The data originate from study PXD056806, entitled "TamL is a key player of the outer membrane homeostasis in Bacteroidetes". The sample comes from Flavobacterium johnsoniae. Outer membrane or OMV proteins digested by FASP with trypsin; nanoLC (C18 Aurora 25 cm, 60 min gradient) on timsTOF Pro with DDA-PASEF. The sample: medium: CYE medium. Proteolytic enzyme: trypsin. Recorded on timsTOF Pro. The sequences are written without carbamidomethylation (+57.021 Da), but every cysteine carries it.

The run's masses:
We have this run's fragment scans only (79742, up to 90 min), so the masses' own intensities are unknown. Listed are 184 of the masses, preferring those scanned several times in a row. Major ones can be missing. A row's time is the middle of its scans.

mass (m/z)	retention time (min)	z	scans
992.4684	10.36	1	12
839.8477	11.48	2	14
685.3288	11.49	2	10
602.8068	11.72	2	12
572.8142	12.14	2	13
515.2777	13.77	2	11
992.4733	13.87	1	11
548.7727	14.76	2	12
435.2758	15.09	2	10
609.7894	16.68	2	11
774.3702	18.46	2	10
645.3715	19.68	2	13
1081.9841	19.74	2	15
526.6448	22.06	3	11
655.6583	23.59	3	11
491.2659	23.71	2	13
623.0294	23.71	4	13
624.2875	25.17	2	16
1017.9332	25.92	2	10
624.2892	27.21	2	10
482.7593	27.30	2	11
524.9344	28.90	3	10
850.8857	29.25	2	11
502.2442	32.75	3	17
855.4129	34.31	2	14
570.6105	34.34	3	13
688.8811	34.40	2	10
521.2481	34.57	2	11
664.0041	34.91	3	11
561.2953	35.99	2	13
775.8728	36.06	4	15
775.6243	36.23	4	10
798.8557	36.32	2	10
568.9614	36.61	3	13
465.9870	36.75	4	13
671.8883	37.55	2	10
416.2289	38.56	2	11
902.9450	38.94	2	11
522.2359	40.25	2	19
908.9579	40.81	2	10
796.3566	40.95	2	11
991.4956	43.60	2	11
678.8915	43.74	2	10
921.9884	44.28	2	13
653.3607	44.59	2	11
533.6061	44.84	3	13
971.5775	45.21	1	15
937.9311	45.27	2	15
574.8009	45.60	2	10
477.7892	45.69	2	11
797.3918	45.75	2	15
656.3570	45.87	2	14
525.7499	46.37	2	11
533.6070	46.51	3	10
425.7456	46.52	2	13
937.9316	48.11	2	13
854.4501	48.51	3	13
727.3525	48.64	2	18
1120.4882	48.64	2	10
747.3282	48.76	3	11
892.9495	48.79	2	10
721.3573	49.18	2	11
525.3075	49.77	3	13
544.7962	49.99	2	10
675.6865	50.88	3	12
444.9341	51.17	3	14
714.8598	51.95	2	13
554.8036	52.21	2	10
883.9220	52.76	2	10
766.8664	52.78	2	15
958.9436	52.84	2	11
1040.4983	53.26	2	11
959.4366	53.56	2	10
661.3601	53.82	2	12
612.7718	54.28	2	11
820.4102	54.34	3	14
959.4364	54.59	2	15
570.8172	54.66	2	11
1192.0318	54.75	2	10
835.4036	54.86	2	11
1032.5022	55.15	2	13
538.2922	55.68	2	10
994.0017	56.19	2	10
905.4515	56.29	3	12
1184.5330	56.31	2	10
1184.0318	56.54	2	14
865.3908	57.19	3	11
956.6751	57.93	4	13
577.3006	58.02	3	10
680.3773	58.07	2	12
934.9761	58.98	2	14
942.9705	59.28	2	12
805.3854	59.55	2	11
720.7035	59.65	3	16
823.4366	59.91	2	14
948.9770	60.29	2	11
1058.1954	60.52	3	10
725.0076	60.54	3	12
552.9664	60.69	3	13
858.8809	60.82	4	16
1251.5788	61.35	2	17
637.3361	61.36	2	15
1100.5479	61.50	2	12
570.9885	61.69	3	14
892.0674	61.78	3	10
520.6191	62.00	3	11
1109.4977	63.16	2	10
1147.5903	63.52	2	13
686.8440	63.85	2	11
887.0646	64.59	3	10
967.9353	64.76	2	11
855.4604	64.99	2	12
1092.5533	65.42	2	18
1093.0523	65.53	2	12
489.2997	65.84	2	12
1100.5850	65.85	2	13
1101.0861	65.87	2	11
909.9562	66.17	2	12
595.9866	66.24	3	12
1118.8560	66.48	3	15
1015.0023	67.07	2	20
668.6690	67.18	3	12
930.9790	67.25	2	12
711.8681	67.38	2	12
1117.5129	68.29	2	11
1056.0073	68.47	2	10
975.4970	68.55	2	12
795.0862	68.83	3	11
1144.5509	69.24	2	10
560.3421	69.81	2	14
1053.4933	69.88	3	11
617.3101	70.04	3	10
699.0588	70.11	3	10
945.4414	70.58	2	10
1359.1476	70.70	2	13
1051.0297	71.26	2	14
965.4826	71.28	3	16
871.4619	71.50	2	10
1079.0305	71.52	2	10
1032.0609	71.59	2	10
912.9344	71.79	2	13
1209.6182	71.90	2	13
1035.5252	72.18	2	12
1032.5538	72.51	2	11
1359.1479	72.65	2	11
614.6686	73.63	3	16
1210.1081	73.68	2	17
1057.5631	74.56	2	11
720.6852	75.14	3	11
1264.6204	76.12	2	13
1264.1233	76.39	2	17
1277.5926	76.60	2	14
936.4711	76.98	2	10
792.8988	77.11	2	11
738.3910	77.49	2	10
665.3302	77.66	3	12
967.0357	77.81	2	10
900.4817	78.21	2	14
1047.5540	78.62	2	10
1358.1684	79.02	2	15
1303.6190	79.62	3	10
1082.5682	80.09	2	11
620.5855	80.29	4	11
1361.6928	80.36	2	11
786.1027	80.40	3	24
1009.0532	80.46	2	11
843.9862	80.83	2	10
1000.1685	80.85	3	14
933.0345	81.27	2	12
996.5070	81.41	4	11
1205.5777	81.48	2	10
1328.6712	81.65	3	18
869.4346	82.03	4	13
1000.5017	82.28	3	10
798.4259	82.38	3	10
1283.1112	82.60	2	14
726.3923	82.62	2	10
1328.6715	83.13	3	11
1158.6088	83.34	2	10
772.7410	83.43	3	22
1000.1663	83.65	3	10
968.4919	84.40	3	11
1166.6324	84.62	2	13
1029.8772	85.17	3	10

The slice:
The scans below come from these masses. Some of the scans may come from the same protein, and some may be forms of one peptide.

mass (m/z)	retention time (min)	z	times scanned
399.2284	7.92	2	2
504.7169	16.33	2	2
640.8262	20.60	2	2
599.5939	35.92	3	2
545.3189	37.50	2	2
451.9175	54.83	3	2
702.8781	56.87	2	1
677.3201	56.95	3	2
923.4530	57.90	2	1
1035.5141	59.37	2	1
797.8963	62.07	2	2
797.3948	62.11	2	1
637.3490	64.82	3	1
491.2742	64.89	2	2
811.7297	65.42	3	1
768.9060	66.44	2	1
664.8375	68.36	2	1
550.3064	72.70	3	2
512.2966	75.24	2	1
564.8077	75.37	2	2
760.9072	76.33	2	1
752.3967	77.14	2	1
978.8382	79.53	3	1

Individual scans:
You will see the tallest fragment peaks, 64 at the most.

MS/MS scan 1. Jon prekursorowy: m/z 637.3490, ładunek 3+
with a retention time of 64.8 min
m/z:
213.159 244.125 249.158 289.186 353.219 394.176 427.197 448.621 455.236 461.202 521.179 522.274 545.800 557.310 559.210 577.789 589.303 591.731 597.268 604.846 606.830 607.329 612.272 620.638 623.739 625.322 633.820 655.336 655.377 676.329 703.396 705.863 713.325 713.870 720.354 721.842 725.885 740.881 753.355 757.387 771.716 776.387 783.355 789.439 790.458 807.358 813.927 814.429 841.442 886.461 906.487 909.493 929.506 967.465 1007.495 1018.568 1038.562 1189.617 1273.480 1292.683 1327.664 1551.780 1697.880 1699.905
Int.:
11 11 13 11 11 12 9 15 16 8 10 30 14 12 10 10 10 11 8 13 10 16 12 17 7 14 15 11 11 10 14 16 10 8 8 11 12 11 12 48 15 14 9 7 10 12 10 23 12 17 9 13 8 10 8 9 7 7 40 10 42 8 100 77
Fragment ions: 1327.664 (y11) | 713.870 (y12(2+) +V) | 757.387 (y13(2+) +S) | 813.927 (y14(2+) +L) | 1697.880 (y15 +A) | 213.159 (b2 +VI) | 557.310 (y4-H2O) | 909.493 (y7-H2O) | 655.336 (y11-H2O(2+)) | 1189.617 (b12-H2O)
Possible identities:
#1 VIALSVDGLDSHKEWIK 90%

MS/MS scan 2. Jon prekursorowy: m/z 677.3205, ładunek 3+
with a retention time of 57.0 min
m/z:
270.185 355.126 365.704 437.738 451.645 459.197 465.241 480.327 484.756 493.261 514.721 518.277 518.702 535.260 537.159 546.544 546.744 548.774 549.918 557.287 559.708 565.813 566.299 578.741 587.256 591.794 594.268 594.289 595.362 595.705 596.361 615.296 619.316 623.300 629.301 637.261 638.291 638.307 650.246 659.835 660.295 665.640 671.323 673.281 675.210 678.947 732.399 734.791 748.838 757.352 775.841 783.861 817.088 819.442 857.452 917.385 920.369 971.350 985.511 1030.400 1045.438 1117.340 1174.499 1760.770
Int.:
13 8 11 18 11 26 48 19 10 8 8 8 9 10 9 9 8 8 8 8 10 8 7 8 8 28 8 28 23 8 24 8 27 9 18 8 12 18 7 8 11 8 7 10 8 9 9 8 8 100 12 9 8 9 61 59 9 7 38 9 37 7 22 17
Fragment ions: 465.241 (y4) | 594.289 (y5 +E) | 757.352 (y6 +Y) | 917.385 (y7 +C) | 459.197 (y7(2+)) | 1045.438 (y8 +Q) | 587.256 (y9(2+) +Q) | 1760.770 (y14) | 480.327 (b4) | 595.362 (b5 +D) | 857.452 (b7 +FD) | 985.511 (b8 +Q) | 493.261 (b8(2+)) | 557.287 (b9(2+) +Q) | 578.741 (y9-NH3(2+)) | 548.774 (b9-NH3(2+)) | 671.323 (precursor-H2O(3+))
Possible identities:
#1 IRPIDFDQQCYEGNFK 99%

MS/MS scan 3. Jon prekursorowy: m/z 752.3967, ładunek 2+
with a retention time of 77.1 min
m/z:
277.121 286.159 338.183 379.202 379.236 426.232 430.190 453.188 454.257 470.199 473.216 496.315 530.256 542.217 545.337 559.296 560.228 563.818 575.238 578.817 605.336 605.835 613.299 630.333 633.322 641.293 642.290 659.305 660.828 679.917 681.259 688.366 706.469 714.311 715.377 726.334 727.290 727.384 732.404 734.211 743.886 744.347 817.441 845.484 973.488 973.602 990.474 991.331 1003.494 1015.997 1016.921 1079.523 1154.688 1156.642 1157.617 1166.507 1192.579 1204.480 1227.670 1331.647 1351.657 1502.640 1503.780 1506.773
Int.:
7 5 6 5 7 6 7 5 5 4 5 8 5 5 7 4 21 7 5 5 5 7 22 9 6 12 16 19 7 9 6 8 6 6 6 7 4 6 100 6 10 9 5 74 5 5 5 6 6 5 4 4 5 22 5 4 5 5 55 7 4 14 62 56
Fragment ions: 732.404 (y6) | 845.484 (y7 +I) | 1156.642 (y10 +ET(-18.01)V) | 578.817 (y10(2+)) | 1227.670 (y11 +A) | 277.121 (b2 +EF) | 560.228 (b5 +AET(-18.01)) | 659.305 (b6 +V) | 715.377 (y6-NH3) | 605.336 (y11-H2O(2+)) | 605.835 (y11-NH3(2+)) | 542.217 (b5-H2O) | 641.293 (b6-H2O) | 743.886 (precursor-NH3(2+)) | 1503.780 (precursor)
Possible identities:
#1 EFAET(-18.01)VIPFIAER 25%
#2 EFAE(-18.01)TVIPFIAER 15%
The peaks do not settle the modification site.

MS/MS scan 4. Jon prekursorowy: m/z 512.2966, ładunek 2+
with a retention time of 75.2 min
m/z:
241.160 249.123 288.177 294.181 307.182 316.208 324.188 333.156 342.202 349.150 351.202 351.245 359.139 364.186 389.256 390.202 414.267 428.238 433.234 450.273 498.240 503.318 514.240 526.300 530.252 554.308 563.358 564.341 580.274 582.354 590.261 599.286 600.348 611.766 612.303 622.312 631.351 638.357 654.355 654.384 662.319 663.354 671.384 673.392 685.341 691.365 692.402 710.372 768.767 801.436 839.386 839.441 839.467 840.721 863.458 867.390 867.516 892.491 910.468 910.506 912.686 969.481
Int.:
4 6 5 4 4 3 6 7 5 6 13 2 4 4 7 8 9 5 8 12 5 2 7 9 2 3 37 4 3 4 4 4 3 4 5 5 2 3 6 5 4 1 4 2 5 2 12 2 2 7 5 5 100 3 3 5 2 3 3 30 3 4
Fragment ions: 294.181 (y2 +FK) | 351.202 (y3 +G) | 450.273 (y4 +V) | 563.358 (y5 +L) | 692.402 (y6 +E) | 839.467 (y7 +F) | 910.506 (y8 +A) | 673.392 (b6) | 892.491 (y8-H2O) | 342.202 (internal ELV) | 390.202 (internal FEL)
Possible identities:
#1 LAFELVGFK 99%

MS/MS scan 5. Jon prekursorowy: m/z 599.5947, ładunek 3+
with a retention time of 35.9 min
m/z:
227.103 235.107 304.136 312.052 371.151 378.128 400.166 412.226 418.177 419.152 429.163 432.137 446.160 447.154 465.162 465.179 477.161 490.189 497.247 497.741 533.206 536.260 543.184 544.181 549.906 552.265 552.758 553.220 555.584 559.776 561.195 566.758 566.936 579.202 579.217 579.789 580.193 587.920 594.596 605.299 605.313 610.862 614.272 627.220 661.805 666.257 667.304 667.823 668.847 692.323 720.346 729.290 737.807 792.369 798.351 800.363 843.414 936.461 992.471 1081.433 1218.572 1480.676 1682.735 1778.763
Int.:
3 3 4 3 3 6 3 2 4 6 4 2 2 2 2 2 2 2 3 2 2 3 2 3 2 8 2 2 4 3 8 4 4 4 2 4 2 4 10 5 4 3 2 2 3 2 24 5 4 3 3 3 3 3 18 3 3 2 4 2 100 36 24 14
Fragment ions: 605.313 (y5) | 720.346 (y6 +D) | 992.471 (y9 +GKS) | 1218.572 (y11 +PE) | 667.304 (y12(2+) +D) | 1480.676 (y13 +F) | 798.351 (y14(2+) +D) | 1682.735 (y15 +S) | 579.202 (b6) | 552.265 (y10-H2O(2+)) | 552.758 (y10-NH3(2+)) | 446.160 (b5-H2O) | 561.195 (b6-H2O) | 737.807 (b15-NH3(2+)) | 227.103 (internal PE) | 378.128 (internal DFD) | 465.162 (internal SDFD) | 614.272 (internal PEGKSD)
Possible identities:
#1 GGSDFDPEGKSDGEIMR 99%

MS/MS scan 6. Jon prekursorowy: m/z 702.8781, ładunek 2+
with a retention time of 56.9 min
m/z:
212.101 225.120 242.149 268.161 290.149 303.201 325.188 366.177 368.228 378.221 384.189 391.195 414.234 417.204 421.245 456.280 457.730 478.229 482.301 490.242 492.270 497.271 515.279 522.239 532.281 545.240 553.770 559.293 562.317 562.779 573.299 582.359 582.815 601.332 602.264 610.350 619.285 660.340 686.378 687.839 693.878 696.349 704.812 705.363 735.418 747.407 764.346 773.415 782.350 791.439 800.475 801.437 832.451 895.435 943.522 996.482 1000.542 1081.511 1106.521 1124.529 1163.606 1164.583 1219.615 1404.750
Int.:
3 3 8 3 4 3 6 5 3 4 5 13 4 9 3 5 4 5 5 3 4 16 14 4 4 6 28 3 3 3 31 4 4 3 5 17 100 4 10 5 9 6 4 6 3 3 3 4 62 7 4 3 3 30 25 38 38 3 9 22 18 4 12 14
Fragment ions: 417.204 (y4) | 573.299 (y5 +R) | 686.378 (y6 +I) | 943.522 (y9 +GSL) | 1000.542 (y10 +G) | 1163.606 (y11 +Y) | 242.149 (b3 +GLA) | 832.451 (b9) | 693.878 (precursor-H2O(2+)) | 1404.750 (precursor)
Possible identities:
#1 GLAYGGSLIRPEAT 80%

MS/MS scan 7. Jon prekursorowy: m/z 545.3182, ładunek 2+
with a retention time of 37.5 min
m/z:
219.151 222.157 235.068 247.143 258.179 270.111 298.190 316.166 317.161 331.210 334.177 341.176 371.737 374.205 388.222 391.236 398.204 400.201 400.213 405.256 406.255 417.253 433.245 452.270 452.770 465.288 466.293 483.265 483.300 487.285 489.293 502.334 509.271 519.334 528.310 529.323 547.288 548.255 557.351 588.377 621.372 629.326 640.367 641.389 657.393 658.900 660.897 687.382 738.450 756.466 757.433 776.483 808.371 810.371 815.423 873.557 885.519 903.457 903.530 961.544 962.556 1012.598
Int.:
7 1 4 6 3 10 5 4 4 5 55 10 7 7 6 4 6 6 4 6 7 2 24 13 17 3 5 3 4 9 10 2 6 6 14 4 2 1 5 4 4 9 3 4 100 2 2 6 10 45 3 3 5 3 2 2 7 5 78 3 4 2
Fragment ions: 487.285 (y4) | 657.393 (y6 +IG) | 756.466 (y7 +V) | 903.530 (y8 +F) | 452.270 (y8(2+)) | 334.177 (b3 +SVF) | 433.245 (b4 +V) | 815.423 (b8) | 258.179 (y2-NH3) | 640.367 (y6-NH3) | 738.450 (y7-H2O) | 885.519 (y8-H2O) | 316.166 (b3-H2O) | 528.310 (b5-H2O) | 219.151 (internal VF-CO) | 247.143 (internal VF) | 270.111 (internal GPD) | 398.204 (internal GPDK)
Possible identities:
#1 SVFVIGPDKK 99%

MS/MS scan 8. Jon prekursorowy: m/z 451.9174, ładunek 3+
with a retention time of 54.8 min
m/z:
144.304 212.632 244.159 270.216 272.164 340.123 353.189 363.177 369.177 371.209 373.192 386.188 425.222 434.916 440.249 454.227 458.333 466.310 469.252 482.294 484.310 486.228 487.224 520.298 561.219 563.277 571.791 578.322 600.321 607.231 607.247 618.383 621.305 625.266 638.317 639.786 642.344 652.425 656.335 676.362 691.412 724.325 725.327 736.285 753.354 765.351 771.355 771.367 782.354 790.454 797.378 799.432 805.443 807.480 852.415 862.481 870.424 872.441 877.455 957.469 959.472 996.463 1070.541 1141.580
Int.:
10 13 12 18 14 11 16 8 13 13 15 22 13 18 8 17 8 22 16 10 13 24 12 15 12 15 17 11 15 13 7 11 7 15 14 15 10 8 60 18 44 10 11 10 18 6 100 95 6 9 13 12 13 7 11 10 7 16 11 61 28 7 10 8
Fragment ions: 371.209 (y3 +SHK) | 486.228 (y4 +D) | 656.335 (y6 +GL) | 771.367 (y7 +D) | 386.188 (y7(2+)) | 870.424 (y8 +V) | 957.469 (y9 +S) | 1070.541 (y10 +L) | 1141.580 (y11 +A) | 484.310 (b5) | 353.189 (y3-H2O) | 638.317 (y6-H2O) | 753.354 (y7-H2O) | 852.415 (y8-H2O) | 466.310 (b5-H2O) | 340.123 (internal DSH)
Possible identities:
#1 VIALSVDGLDSHK 99%

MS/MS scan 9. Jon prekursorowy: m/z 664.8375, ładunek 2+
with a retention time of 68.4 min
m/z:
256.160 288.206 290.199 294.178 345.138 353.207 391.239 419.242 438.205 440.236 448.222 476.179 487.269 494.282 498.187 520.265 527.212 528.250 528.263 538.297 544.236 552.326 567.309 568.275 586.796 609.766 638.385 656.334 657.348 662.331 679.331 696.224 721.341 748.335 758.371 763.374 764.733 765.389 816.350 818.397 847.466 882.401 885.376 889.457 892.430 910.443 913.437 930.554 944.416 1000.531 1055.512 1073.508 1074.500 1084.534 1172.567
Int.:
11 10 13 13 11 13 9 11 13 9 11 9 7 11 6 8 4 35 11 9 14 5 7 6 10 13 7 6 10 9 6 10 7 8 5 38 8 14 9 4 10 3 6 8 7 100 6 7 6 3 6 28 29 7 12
Fragment ions: 288.206 (y2 +LR) | 419.242 (y3 +M) | 662.331 (y5 +DQ) | 763.374 (y6 +T) | 1073.508 (y8 +YF) | 1172.567 (y9 +V) | 586.796 (y9(2+)) | 910.443 (b8) | 1055.512 (y8-H2O) | 528.250 (y8-H2O(2+)) | 892.430 (b8-H2O) | 656.334 (precursor-NH3(2+)) | 476.179 (internal TDQM) | 527.212 (internal YFTD)
Possible identities:
#1 GVVYFTDQMLR 99%

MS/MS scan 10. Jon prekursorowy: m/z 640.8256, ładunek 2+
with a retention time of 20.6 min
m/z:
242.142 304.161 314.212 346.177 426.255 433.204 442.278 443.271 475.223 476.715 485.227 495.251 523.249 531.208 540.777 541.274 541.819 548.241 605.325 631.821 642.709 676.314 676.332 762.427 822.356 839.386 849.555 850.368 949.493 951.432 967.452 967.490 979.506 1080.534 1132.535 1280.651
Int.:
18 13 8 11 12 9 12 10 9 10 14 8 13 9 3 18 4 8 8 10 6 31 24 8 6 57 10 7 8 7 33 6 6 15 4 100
Fragment ions: 304.161 (y2 +ER) | 433.204 (y3 +E) | 548.241 (y4 +D) | 676.332 (y5 +K) | 839.386 (y6 +Y) | 967.452 (y7 +Q) | 1080.534 (y8 +I) | 540.777 (y8(2+)) | 314.212 (b3 +SII) | 605.325 (b5 +QY) | 531.208 (y4-NH3) | 822.356 (y6-NH3) | 475.223 (y7-H2O(2+)) | 631.821 (precursor-H2O(2+)) | 1280.651 (precursor)
Possible identities:
#1 SIIQYKDEER 99%

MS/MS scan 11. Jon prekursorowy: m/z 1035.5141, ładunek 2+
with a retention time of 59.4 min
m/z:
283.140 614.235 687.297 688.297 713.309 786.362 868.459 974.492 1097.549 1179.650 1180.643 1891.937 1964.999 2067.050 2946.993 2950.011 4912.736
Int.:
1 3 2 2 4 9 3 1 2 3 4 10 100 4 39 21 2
Fragment ions: -
Possible identities: not identified

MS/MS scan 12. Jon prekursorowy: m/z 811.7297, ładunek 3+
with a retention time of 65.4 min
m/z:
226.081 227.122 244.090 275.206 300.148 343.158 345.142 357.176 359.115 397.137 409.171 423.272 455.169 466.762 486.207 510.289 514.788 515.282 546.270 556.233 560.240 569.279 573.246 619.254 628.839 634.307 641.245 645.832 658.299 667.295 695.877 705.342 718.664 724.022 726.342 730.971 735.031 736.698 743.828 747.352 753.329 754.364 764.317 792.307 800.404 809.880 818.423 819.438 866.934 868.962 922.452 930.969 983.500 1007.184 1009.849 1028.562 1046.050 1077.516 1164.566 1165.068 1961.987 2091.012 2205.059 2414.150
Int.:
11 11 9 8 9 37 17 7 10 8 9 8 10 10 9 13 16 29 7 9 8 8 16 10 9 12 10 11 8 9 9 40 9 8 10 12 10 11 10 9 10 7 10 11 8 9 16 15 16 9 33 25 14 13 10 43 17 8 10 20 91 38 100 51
Fragment ions: 275.206 (y2 +KK) | 634.307 (y5 +DED) | 705.342 (y6 +A) | 818.423 (y7 +I) | 1028.562 (y9 +PI) | 514.788 (y9(2+)) | 866.934 (y15(2+)) | 930.969 (y16(2+) +Q) | 1961.987 (y17 +T) | 2091.012 (y18 +E) | 2205.059 (y19 +N) | 343.158 (b3 +DIN) | 573.246 (b5 +ET) | 800.404 (y7-H2O) | 922.452 (y16-NH3(2+)) | 455.169 (b4-NH3) | 556.233 (b5-NH3) | 226.081 (internal NE-H2O) | 244.090 (internal NE) | 345.142 (internal NET) | 357.176 (internal INE) | 510.289 (internal PIIAD)
Possible identities:
#1 DINETQNTEVNFPIIADEDKK 99%

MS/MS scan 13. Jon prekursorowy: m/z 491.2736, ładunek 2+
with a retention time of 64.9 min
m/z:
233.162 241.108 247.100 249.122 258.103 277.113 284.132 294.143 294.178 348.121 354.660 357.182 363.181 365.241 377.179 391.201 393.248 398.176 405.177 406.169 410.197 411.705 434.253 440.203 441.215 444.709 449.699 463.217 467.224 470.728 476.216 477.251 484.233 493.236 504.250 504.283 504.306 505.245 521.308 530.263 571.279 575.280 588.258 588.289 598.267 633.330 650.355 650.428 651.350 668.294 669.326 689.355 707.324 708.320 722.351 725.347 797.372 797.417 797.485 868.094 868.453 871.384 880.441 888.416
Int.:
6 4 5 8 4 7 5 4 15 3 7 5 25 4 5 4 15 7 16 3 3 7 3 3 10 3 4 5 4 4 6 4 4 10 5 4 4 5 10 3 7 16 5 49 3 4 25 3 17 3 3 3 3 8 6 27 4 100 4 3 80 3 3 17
Fragment ions: 294.178 (y2 +FK) | 393.248 (y3 +V) | 521.308 (y4 +Q) | 650.355 (y5 +E) | 797.417 (y6 +F) | 868.453 (y7 +A) | 504.283 (y4-NH3) | 633.330 (y5-NH3) | 571.279 (b5-H2O) | 405.177 (internal FEQ) | 476.216 (internal AFEQ)
Possible identities:
#1 LAFEQVFK 99%

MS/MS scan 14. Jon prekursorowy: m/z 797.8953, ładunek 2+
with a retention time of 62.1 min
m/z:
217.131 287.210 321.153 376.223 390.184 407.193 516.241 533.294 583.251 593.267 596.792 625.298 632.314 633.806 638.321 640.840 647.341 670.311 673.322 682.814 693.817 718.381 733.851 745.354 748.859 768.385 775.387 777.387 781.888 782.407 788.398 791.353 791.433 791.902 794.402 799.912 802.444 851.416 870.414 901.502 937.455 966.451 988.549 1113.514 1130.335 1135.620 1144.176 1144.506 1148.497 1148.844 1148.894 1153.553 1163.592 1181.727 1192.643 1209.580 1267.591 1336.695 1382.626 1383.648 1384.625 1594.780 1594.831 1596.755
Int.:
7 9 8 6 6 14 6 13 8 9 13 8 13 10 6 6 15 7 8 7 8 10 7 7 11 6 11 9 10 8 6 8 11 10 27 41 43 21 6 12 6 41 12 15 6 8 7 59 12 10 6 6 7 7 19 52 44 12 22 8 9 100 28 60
Fragment ions: 533.294 (y5) | 647.341 (y6 +N) | 794.402 (y7 +F) | 851.416 (y8 +G) | 966.451 (y9 +N(+0.98)) | 1113.514 (y10 +F) | 1267.591 (y12 +GP) | 1382.626 (y13 +D) | 777.387 (y7-NH3) | 596.792 (y11-H2O(2+)) | 625.298 (y12-H2O(2+)) | 682.814 (y13-H2O(2+)) | 1594.780 (precursor)
Possible identities:
#1 VIDGPFN(+0.98)GFNGTVEK 99%

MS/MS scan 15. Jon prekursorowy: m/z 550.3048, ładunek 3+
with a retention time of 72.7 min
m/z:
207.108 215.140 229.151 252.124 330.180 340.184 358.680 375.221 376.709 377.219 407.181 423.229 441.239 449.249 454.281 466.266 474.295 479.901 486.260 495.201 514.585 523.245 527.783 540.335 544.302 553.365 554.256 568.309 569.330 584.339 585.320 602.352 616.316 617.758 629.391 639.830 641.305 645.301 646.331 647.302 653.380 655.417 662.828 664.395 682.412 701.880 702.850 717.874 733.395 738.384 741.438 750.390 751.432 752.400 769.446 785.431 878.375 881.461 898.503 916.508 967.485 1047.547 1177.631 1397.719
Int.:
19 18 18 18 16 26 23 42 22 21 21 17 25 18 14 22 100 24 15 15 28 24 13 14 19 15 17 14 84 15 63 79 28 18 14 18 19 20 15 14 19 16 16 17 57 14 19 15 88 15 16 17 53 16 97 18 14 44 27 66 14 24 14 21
Fragment ions: 375.221 (y3 +EKV) | 474.295 (y4 +V) | 602.352 (y5 +Q) | 733.395 (y6 +M) | 967.485 (y8 +SF) | 569.330 (b5) | 682.412 (b6 +L) | 769.446 (b7 +S) | 916.508 (b8 +F) | 1047.547 (b9 +M) | 229.151 (y2-NH3) | 584.339 (y5-H2O) | 585.320 (y5-NH3) | 358.680 (y6-NH3(2+)) | 701.880 (y12-NH3(2+)) | 752.400 (y13-NH3(2+)) | 664.395 (b6-H2O) | 751.432 (b7-H2O) | 376.709 (b7-NH3(2+)) | 898.503 (b8-H2O) | 544.302 (precursor-H2O(3+)) | 340.184 (internal PLE)
Possible identities:
#1 KTPLELSFMQVEKV 99%

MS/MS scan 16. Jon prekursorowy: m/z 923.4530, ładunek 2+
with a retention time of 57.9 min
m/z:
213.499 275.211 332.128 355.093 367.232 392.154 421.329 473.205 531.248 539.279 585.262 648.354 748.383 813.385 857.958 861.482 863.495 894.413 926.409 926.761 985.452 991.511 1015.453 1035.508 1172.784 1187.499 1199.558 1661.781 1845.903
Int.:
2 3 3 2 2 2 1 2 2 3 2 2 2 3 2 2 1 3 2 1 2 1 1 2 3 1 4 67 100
Fragment ions: 275.211 (y2 +KK) | 748.383 (y7) | 861.482 (y8 +L) | 1661.781 (y15) | 985.452 (b9) | 1199.558 (b11 +LT) | 1845.903 (precursor) | 473.205 (internal TQNE)
Possible identities:
#1 AIPCATQNELTGEDAKK 60%

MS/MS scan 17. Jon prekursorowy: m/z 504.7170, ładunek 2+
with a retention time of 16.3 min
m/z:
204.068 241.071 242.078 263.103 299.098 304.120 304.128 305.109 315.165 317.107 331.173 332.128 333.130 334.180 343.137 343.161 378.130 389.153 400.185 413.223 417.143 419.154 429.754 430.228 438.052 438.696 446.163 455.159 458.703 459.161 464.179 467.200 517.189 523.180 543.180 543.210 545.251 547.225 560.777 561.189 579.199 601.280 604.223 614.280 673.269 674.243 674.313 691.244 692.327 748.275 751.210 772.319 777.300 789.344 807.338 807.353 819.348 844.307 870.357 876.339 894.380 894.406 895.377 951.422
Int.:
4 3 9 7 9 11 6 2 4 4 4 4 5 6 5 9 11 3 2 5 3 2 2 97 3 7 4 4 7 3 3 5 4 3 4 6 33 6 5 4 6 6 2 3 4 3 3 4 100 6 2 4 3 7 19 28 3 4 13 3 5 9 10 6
Relative to scan 5, this peptide measures about 788.34 Da lighter. The peaks in common include scan 5's b6. Shifted by that mass: that scan's y11 to 430.228 (y4 here), y13 to 692.327 (y6 here), y15 to 894.380 (y8 here).
Fragment ions: 430.228 (y4) | 545.251 (y5 +D) | 692.327 (y6 +F) | 807.353 (y7 +D) | 894.380 (y8 +S) | 951.422 (y9 +G) | 317.107 (b4) | 464.179 (b5 +F) | 579.199 (b6 +D) | 315.165 (y3-H2O) | 674.313 (y6-H2O) | 789.344 (y7-H2O) | 438.696 (y8-H2O(2+)) | 467.200 (y9-H2O(2+)) | 299.098 (b4-H2O) | 446.163 (b5-H2O) | 561.189 (b6-H2O) | 844.307 (b9-H2O) | 263.103 (internal DF) | 378.130 (internal DFD)
Possible identities:
#1 GGSDFDPEGK 99%

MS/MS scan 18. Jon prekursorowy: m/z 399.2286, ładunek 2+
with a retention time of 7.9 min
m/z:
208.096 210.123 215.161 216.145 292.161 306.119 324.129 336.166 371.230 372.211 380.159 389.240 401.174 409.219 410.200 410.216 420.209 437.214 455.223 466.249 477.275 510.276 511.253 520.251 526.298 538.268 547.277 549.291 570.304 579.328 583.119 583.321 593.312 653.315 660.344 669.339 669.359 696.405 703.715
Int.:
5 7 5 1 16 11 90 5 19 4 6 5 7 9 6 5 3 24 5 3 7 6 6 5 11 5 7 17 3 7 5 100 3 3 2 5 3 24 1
Fragment ions: 389.240 (y3 +EIK) | 526.298 (y4 +H) | 583.321 (y5 +G) | 292.161 (y5(2+)) | 696.405 (y6 +I) | 409.219 (b4) | 538.268 (b5 +E) | 371.230 (y3-H2O) | 372.211 (y3-NH3) | 520.251 (b5-H2O) | 306.119 (internal GHE-H2O) | 324.129 (internal GHE) | 437.214 (internal IGHE)
Possible identities:
#1 TIGHEIK 99%

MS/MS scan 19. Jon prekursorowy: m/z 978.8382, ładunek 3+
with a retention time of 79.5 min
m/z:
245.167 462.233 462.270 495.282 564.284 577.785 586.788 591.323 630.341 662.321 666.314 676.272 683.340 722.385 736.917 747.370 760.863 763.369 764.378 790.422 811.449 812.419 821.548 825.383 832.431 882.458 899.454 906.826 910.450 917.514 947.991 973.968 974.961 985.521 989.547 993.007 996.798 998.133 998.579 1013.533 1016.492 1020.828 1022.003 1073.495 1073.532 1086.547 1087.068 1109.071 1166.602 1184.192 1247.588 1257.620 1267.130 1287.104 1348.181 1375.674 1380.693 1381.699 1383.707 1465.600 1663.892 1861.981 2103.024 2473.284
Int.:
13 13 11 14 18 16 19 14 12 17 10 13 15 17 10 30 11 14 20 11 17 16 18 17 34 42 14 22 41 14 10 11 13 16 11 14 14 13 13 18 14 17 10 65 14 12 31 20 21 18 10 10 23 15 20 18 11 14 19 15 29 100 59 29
Relative to scan 9, this peptide measures about 1605.83 Da heavier. Recurring here: scan 9's y5, y6, y8 and y9(2+).
Fragment ions: 662.321 (y5) | 763.369 (y6 +T) | 910.450 (y7 +F) | 1073.495 (y8 +Y) | 586.788 (y9(2+) +V) | 973.968 (y17(2+)) | 2103.024 (y18 +R) | 2473.284 (y22) | 462.233 (b5) | 722.385 (b15(2+)) | 832.431 (b17(2+) +YG) | 1861.981 (b19 +VV) | 1086.547 (b21(2+) +YF) | 1380.693 (b26(2+)) | 577.785 (y9-H2O(2+))
Possible identities:
#1 GLAYGGSLIRPEATGYGVVYFTDQMLR 90%

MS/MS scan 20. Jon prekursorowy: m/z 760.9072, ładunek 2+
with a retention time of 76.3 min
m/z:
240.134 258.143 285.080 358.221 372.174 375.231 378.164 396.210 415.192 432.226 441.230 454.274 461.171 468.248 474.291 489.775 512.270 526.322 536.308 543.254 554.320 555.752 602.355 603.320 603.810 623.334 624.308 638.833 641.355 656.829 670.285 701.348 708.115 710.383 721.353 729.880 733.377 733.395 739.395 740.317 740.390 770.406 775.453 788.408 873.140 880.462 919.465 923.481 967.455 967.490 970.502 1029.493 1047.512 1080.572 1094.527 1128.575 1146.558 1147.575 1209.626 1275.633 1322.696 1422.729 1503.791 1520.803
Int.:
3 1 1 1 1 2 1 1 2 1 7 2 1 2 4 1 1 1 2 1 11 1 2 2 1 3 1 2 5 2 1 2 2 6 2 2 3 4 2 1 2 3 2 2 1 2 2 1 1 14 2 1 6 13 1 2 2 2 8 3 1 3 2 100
Compared with scan 15, this peptide measures about 128.09 Da lighter. The peaks in common include that scan's y3, y4, y5, y6 and y8. Moved by the same mass: that scan's b5 to 441.230 (b4 here), b6 to 554.320 (b5 here), b7 to 641.355 (b6 here), b8 to 788.408 (b7 here), b9 to 919.465 (b8 here).
Fragment ions: 375.231 (y3 +EKV) | 474.291 (y4 +V) | 602.355 (y5 +Q) | 733.395 (y6 +M) | 880.462 (y7 +F) | 967.490 (y8 +S) | 1080.572 (y9 +L) | 1209.626 (y10 +E) | 1322.696 (y11 +L) | 710.383 (y12(2+) +P) | 441.230 (b4) | 554.320 (b5 +L) | 641.355 (b6 +S) | 788.408 (b7 +F) | 919.465 (b8 +M) | 1047.512 (b9 +Q) | 1275.633 (b11 +VE) | 432.226 (y7-NH3(2+)) | 536.308 (b5-H2O) | 623.334 (b6-H2O) | 770.406 (b7-H2O) | 1029.493 (b9-H2O) | 1128.575 (b10-H2O) | 526.322 (a5) | 1520.803 (precursor)
Possible identities:
#1 TPLELSFMQVEKV 99%

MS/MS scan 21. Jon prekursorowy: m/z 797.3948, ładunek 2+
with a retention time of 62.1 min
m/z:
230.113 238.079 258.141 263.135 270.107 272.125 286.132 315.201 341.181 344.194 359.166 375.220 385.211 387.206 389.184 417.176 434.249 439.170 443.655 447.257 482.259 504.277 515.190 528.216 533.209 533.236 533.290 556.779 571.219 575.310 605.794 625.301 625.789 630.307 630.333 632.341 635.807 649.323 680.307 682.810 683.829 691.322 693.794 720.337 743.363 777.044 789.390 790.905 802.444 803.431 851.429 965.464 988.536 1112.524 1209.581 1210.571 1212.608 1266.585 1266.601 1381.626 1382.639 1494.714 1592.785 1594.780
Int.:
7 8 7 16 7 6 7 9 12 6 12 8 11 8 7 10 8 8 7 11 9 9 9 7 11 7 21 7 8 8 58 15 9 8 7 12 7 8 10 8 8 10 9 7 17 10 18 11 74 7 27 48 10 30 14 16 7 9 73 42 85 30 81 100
Relative to scan 14, this peptide measures about 1.00 Da lighter. Shared peaks include scan 14's y5 and y8. Shifted by that mass: scan 14's y9 to 965.464, y10 to 1112.524, y12 to 1266.601, y13 to 1381.626.
Fragment ions: 375.220 (y3 +VEK) | 533.290 (y5 +GT) | 851.429 (y8 +GFN) | 965.464 (y9 +N) | 1112.524 (y10 +F) | 556.779 (y10(2+)) | 1209.581 (y11 +P) | 1266.601 (y12 +G) | 1381.626 (y13 +D) | 691.322 (y13(2+)) | 1494.714 (y14 +I) | 385.211 (b4) | 482.259 (b5 +P) | 743.363 (b7 +FN) | 258.141 (y2-H2O) | 630.307 (y6-NH3) | 389.184 (y7-NH3(2+)) | 625.301 (y12-NH3(2+)) | 682.810 (y13-NH3(2+)) | 270.107 (internal DGP) | 417.176 (internal DGPF)
Possible identities:
#1 VIDGPFNGFNGTVEK 99%

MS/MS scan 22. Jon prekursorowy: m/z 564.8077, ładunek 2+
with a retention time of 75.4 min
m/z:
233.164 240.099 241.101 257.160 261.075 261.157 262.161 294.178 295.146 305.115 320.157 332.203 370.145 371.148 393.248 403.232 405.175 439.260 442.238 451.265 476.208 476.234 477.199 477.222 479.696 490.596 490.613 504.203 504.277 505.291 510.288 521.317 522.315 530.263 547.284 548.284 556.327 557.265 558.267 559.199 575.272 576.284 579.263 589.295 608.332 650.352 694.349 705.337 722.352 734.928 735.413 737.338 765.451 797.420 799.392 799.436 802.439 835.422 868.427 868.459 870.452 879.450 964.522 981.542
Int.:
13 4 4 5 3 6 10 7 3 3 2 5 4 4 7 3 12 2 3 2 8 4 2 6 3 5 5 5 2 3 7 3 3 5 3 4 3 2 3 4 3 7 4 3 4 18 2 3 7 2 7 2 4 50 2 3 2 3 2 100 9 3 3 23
Compared with scan 13, the neutral mass is about 147.07 Da heavier. Recurring here: that scan's y2, y3, y4, y5, y6 and y7.
Fragment ions: 294.178 (y2 +FK) | 393.248 (y3 +V) | 521.317 (y4 +Q) | 650.352 (y5 +E) | 797.420 (y6 +F) | 868.459 (y7 +A) | 981.542 (y8 +L) | 261.157 (b2 +FL) | 332.203 (b3 +A) | 835.422 (b7) | 504.277 (y4-NH3) | 964.522 (y8-NH3) | 233.164 (a2) | 405.175 (internal FEQ)
Possible identities:
#1 FLAFEQVFK 99%

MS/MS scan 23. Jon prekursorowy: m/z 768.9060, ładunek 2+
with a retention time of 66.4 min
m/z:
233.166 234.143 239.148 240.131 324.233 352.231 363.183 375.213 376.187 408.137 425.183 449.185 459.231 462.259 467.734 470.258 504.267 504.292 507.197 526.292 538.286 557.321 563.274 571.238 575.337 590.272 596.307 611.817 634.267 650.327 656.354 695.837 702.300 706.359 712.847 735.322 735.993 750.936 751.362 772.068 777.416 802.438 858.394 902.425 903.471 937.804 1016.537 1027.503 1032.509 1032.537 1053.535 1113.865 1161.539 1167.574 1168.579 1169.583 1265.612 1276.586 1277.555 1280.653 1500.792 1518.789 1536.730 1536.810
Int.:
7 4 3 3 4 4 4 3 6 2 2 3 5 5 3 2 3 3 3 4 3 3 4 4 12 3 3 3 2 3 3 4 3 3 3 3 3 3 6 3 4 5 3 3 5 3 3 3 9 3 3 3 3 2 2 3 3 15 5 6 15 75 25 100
Fragment ions: 234.143 (y2 +SK) | 363.183 (y3 +E) | 462.259 (y4 +V) | 575.337 (y5 +L) | 777.416 (y7 +MA) | 1053.535 (y9 +EF) | 1167.574 (y10 +N) | 1280.653 (y11 +I) | 538.286 (b9(2+)) | 557.321 (y5-H2O) | 239.148 (b2-H2O) | 240.131 (b2-NH3) | 352.231 (b3-H2O) | 596.307 (b5-NH3) | 1536.810 (precursor) | 1168.579 (y10 13C) | 1169.583 (y10 13C2)
Possible identities:
#1 QKINEFMALVESK 90%

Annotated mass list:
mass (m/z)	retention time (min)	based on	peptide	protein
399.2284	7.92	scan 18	TIGHEIK	Glutamate dehydrogenase (A0A1M5S3S6)
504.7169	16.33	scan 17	GGSDFDPEGK	Glutamate dehydrogenase (A0A1M5S3S6)
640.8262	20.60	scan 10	SIIQYKDEER	Uncharacterized protein (A0A1J7BYR1)
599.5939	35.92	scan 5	GGSDFDPEGKSDGEIMR	Glutamate dehydrogenase (A0A1M5S3S6)
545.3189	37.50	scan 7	SVFVIGPDKK	Alkyl hydroperoxide reductase subunit AhpC (Peroxiredoxin) (A0A1M5JLQ9)
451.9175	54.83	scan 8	VIALSVDGLDSHK	Alkyl hydroperoxide reductase subunit AhpC (Peroxiredoxin) (A0A1M5JLQ9)
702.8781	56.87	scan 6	GLAYGGSLIRPEAT (uncertain)	Glutamate dehydrogenase (A0A1M5S3S6), if the peptide is right
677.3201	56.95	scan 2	IRPIDFDQQCYEGNFK	Uncharacterized protein (A0A1J7BYR1)
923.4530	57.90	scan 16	AIPCATQNELTGEDAKK (uncertain)	Glutamate dehydrogenase (A0A1M5S3S6), if the peptide is right
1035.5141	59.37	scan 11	unlabelled	-
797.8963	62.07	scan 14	VIDGPFN(+0.98)GFNGTVEK	nusG
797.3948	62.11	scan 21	VIDGPFNGFNGTVEK	nusG
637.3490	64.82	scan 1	VIALSVDGLDSHKEWIK	Alkyl hydroperoxide reductase subunit AhpC (Peroxiredoxin) (A0A1M5JLQ9)
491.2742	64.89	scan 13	LAFEQVFK	Glutamate dehydrogenase (A0A1M5S3S6)
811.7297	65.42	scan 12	DINETQNTEVNFPIIADEDKK	Alkyl hydroperoxide reductase subunit AhpC (Peroxiredoxin) (A0A1M5JLQ9)
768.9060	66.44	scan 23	QKINEFMALVESK	Glutamate dehydrogenase (A0A1M5S3S6)
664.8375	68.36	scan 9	GVVYFTDQMLR	Glutamate dehydrogenase (A0A1M5S3S6)
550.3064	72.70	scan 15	KTPLELSFMQVEKV	nusG
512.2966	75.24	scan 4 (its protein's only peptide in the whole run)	LAFELVGFK	ApeA N-terminal domain-containing protein (A5FE29) (rests on one peptide)
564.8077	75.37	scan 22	FLAFEQVFK	Glutamate dehydrogenase (A0A1M5S3S6)
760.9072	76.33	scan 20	TPLELSFMQVEKV	nusG
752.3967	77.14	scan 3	EFAET(-18.01)VIPFIAER (only a guess)	Glutamate dehydrogenase (A0A1M5S3S6), if the peptide is right
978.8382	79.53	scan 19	GLAYGGSLIRPEATGYGVVYFTDQMLR	Glutamate dehydrogenase (A0A1M5S3S6)

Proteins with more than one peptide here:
- Scans 1, 7, 8 and 12: 4 peptides of Alkyl hydroperoxide reductase subunit AhpC (Peroxiredoxin) (SAMN05444388_102599, A0A1M5JLQ9). These scans cover residues 67-104 and 124-133 of its 212 residues.
- Scans 2 and 10: 2 peptides of Uncharacterized protein (BKM63_00690, A0A1J7BYR1). These scans cover residues 226-241 and 266-275 of its 350 residues.
- Scans 5, 9, 13, 17, 18, 19, 22 and 23: 8 peptides of Glutamate dehydrogenase (SAMN05444388_109106, A0A1M5S3S6). These scans cover residues 3-15, 106-114, 127-143 and 196-229 of its 447 residues. Scans 3, 6 and 16 may belong here too.
- Scans 14, 15, 20 and 21: 3 peptides of Transcription termination/antitermination protein NusG (nusG, A0A1M5U8Q4). These scans cover residues 138-152 and 170-183 of its 183 residues.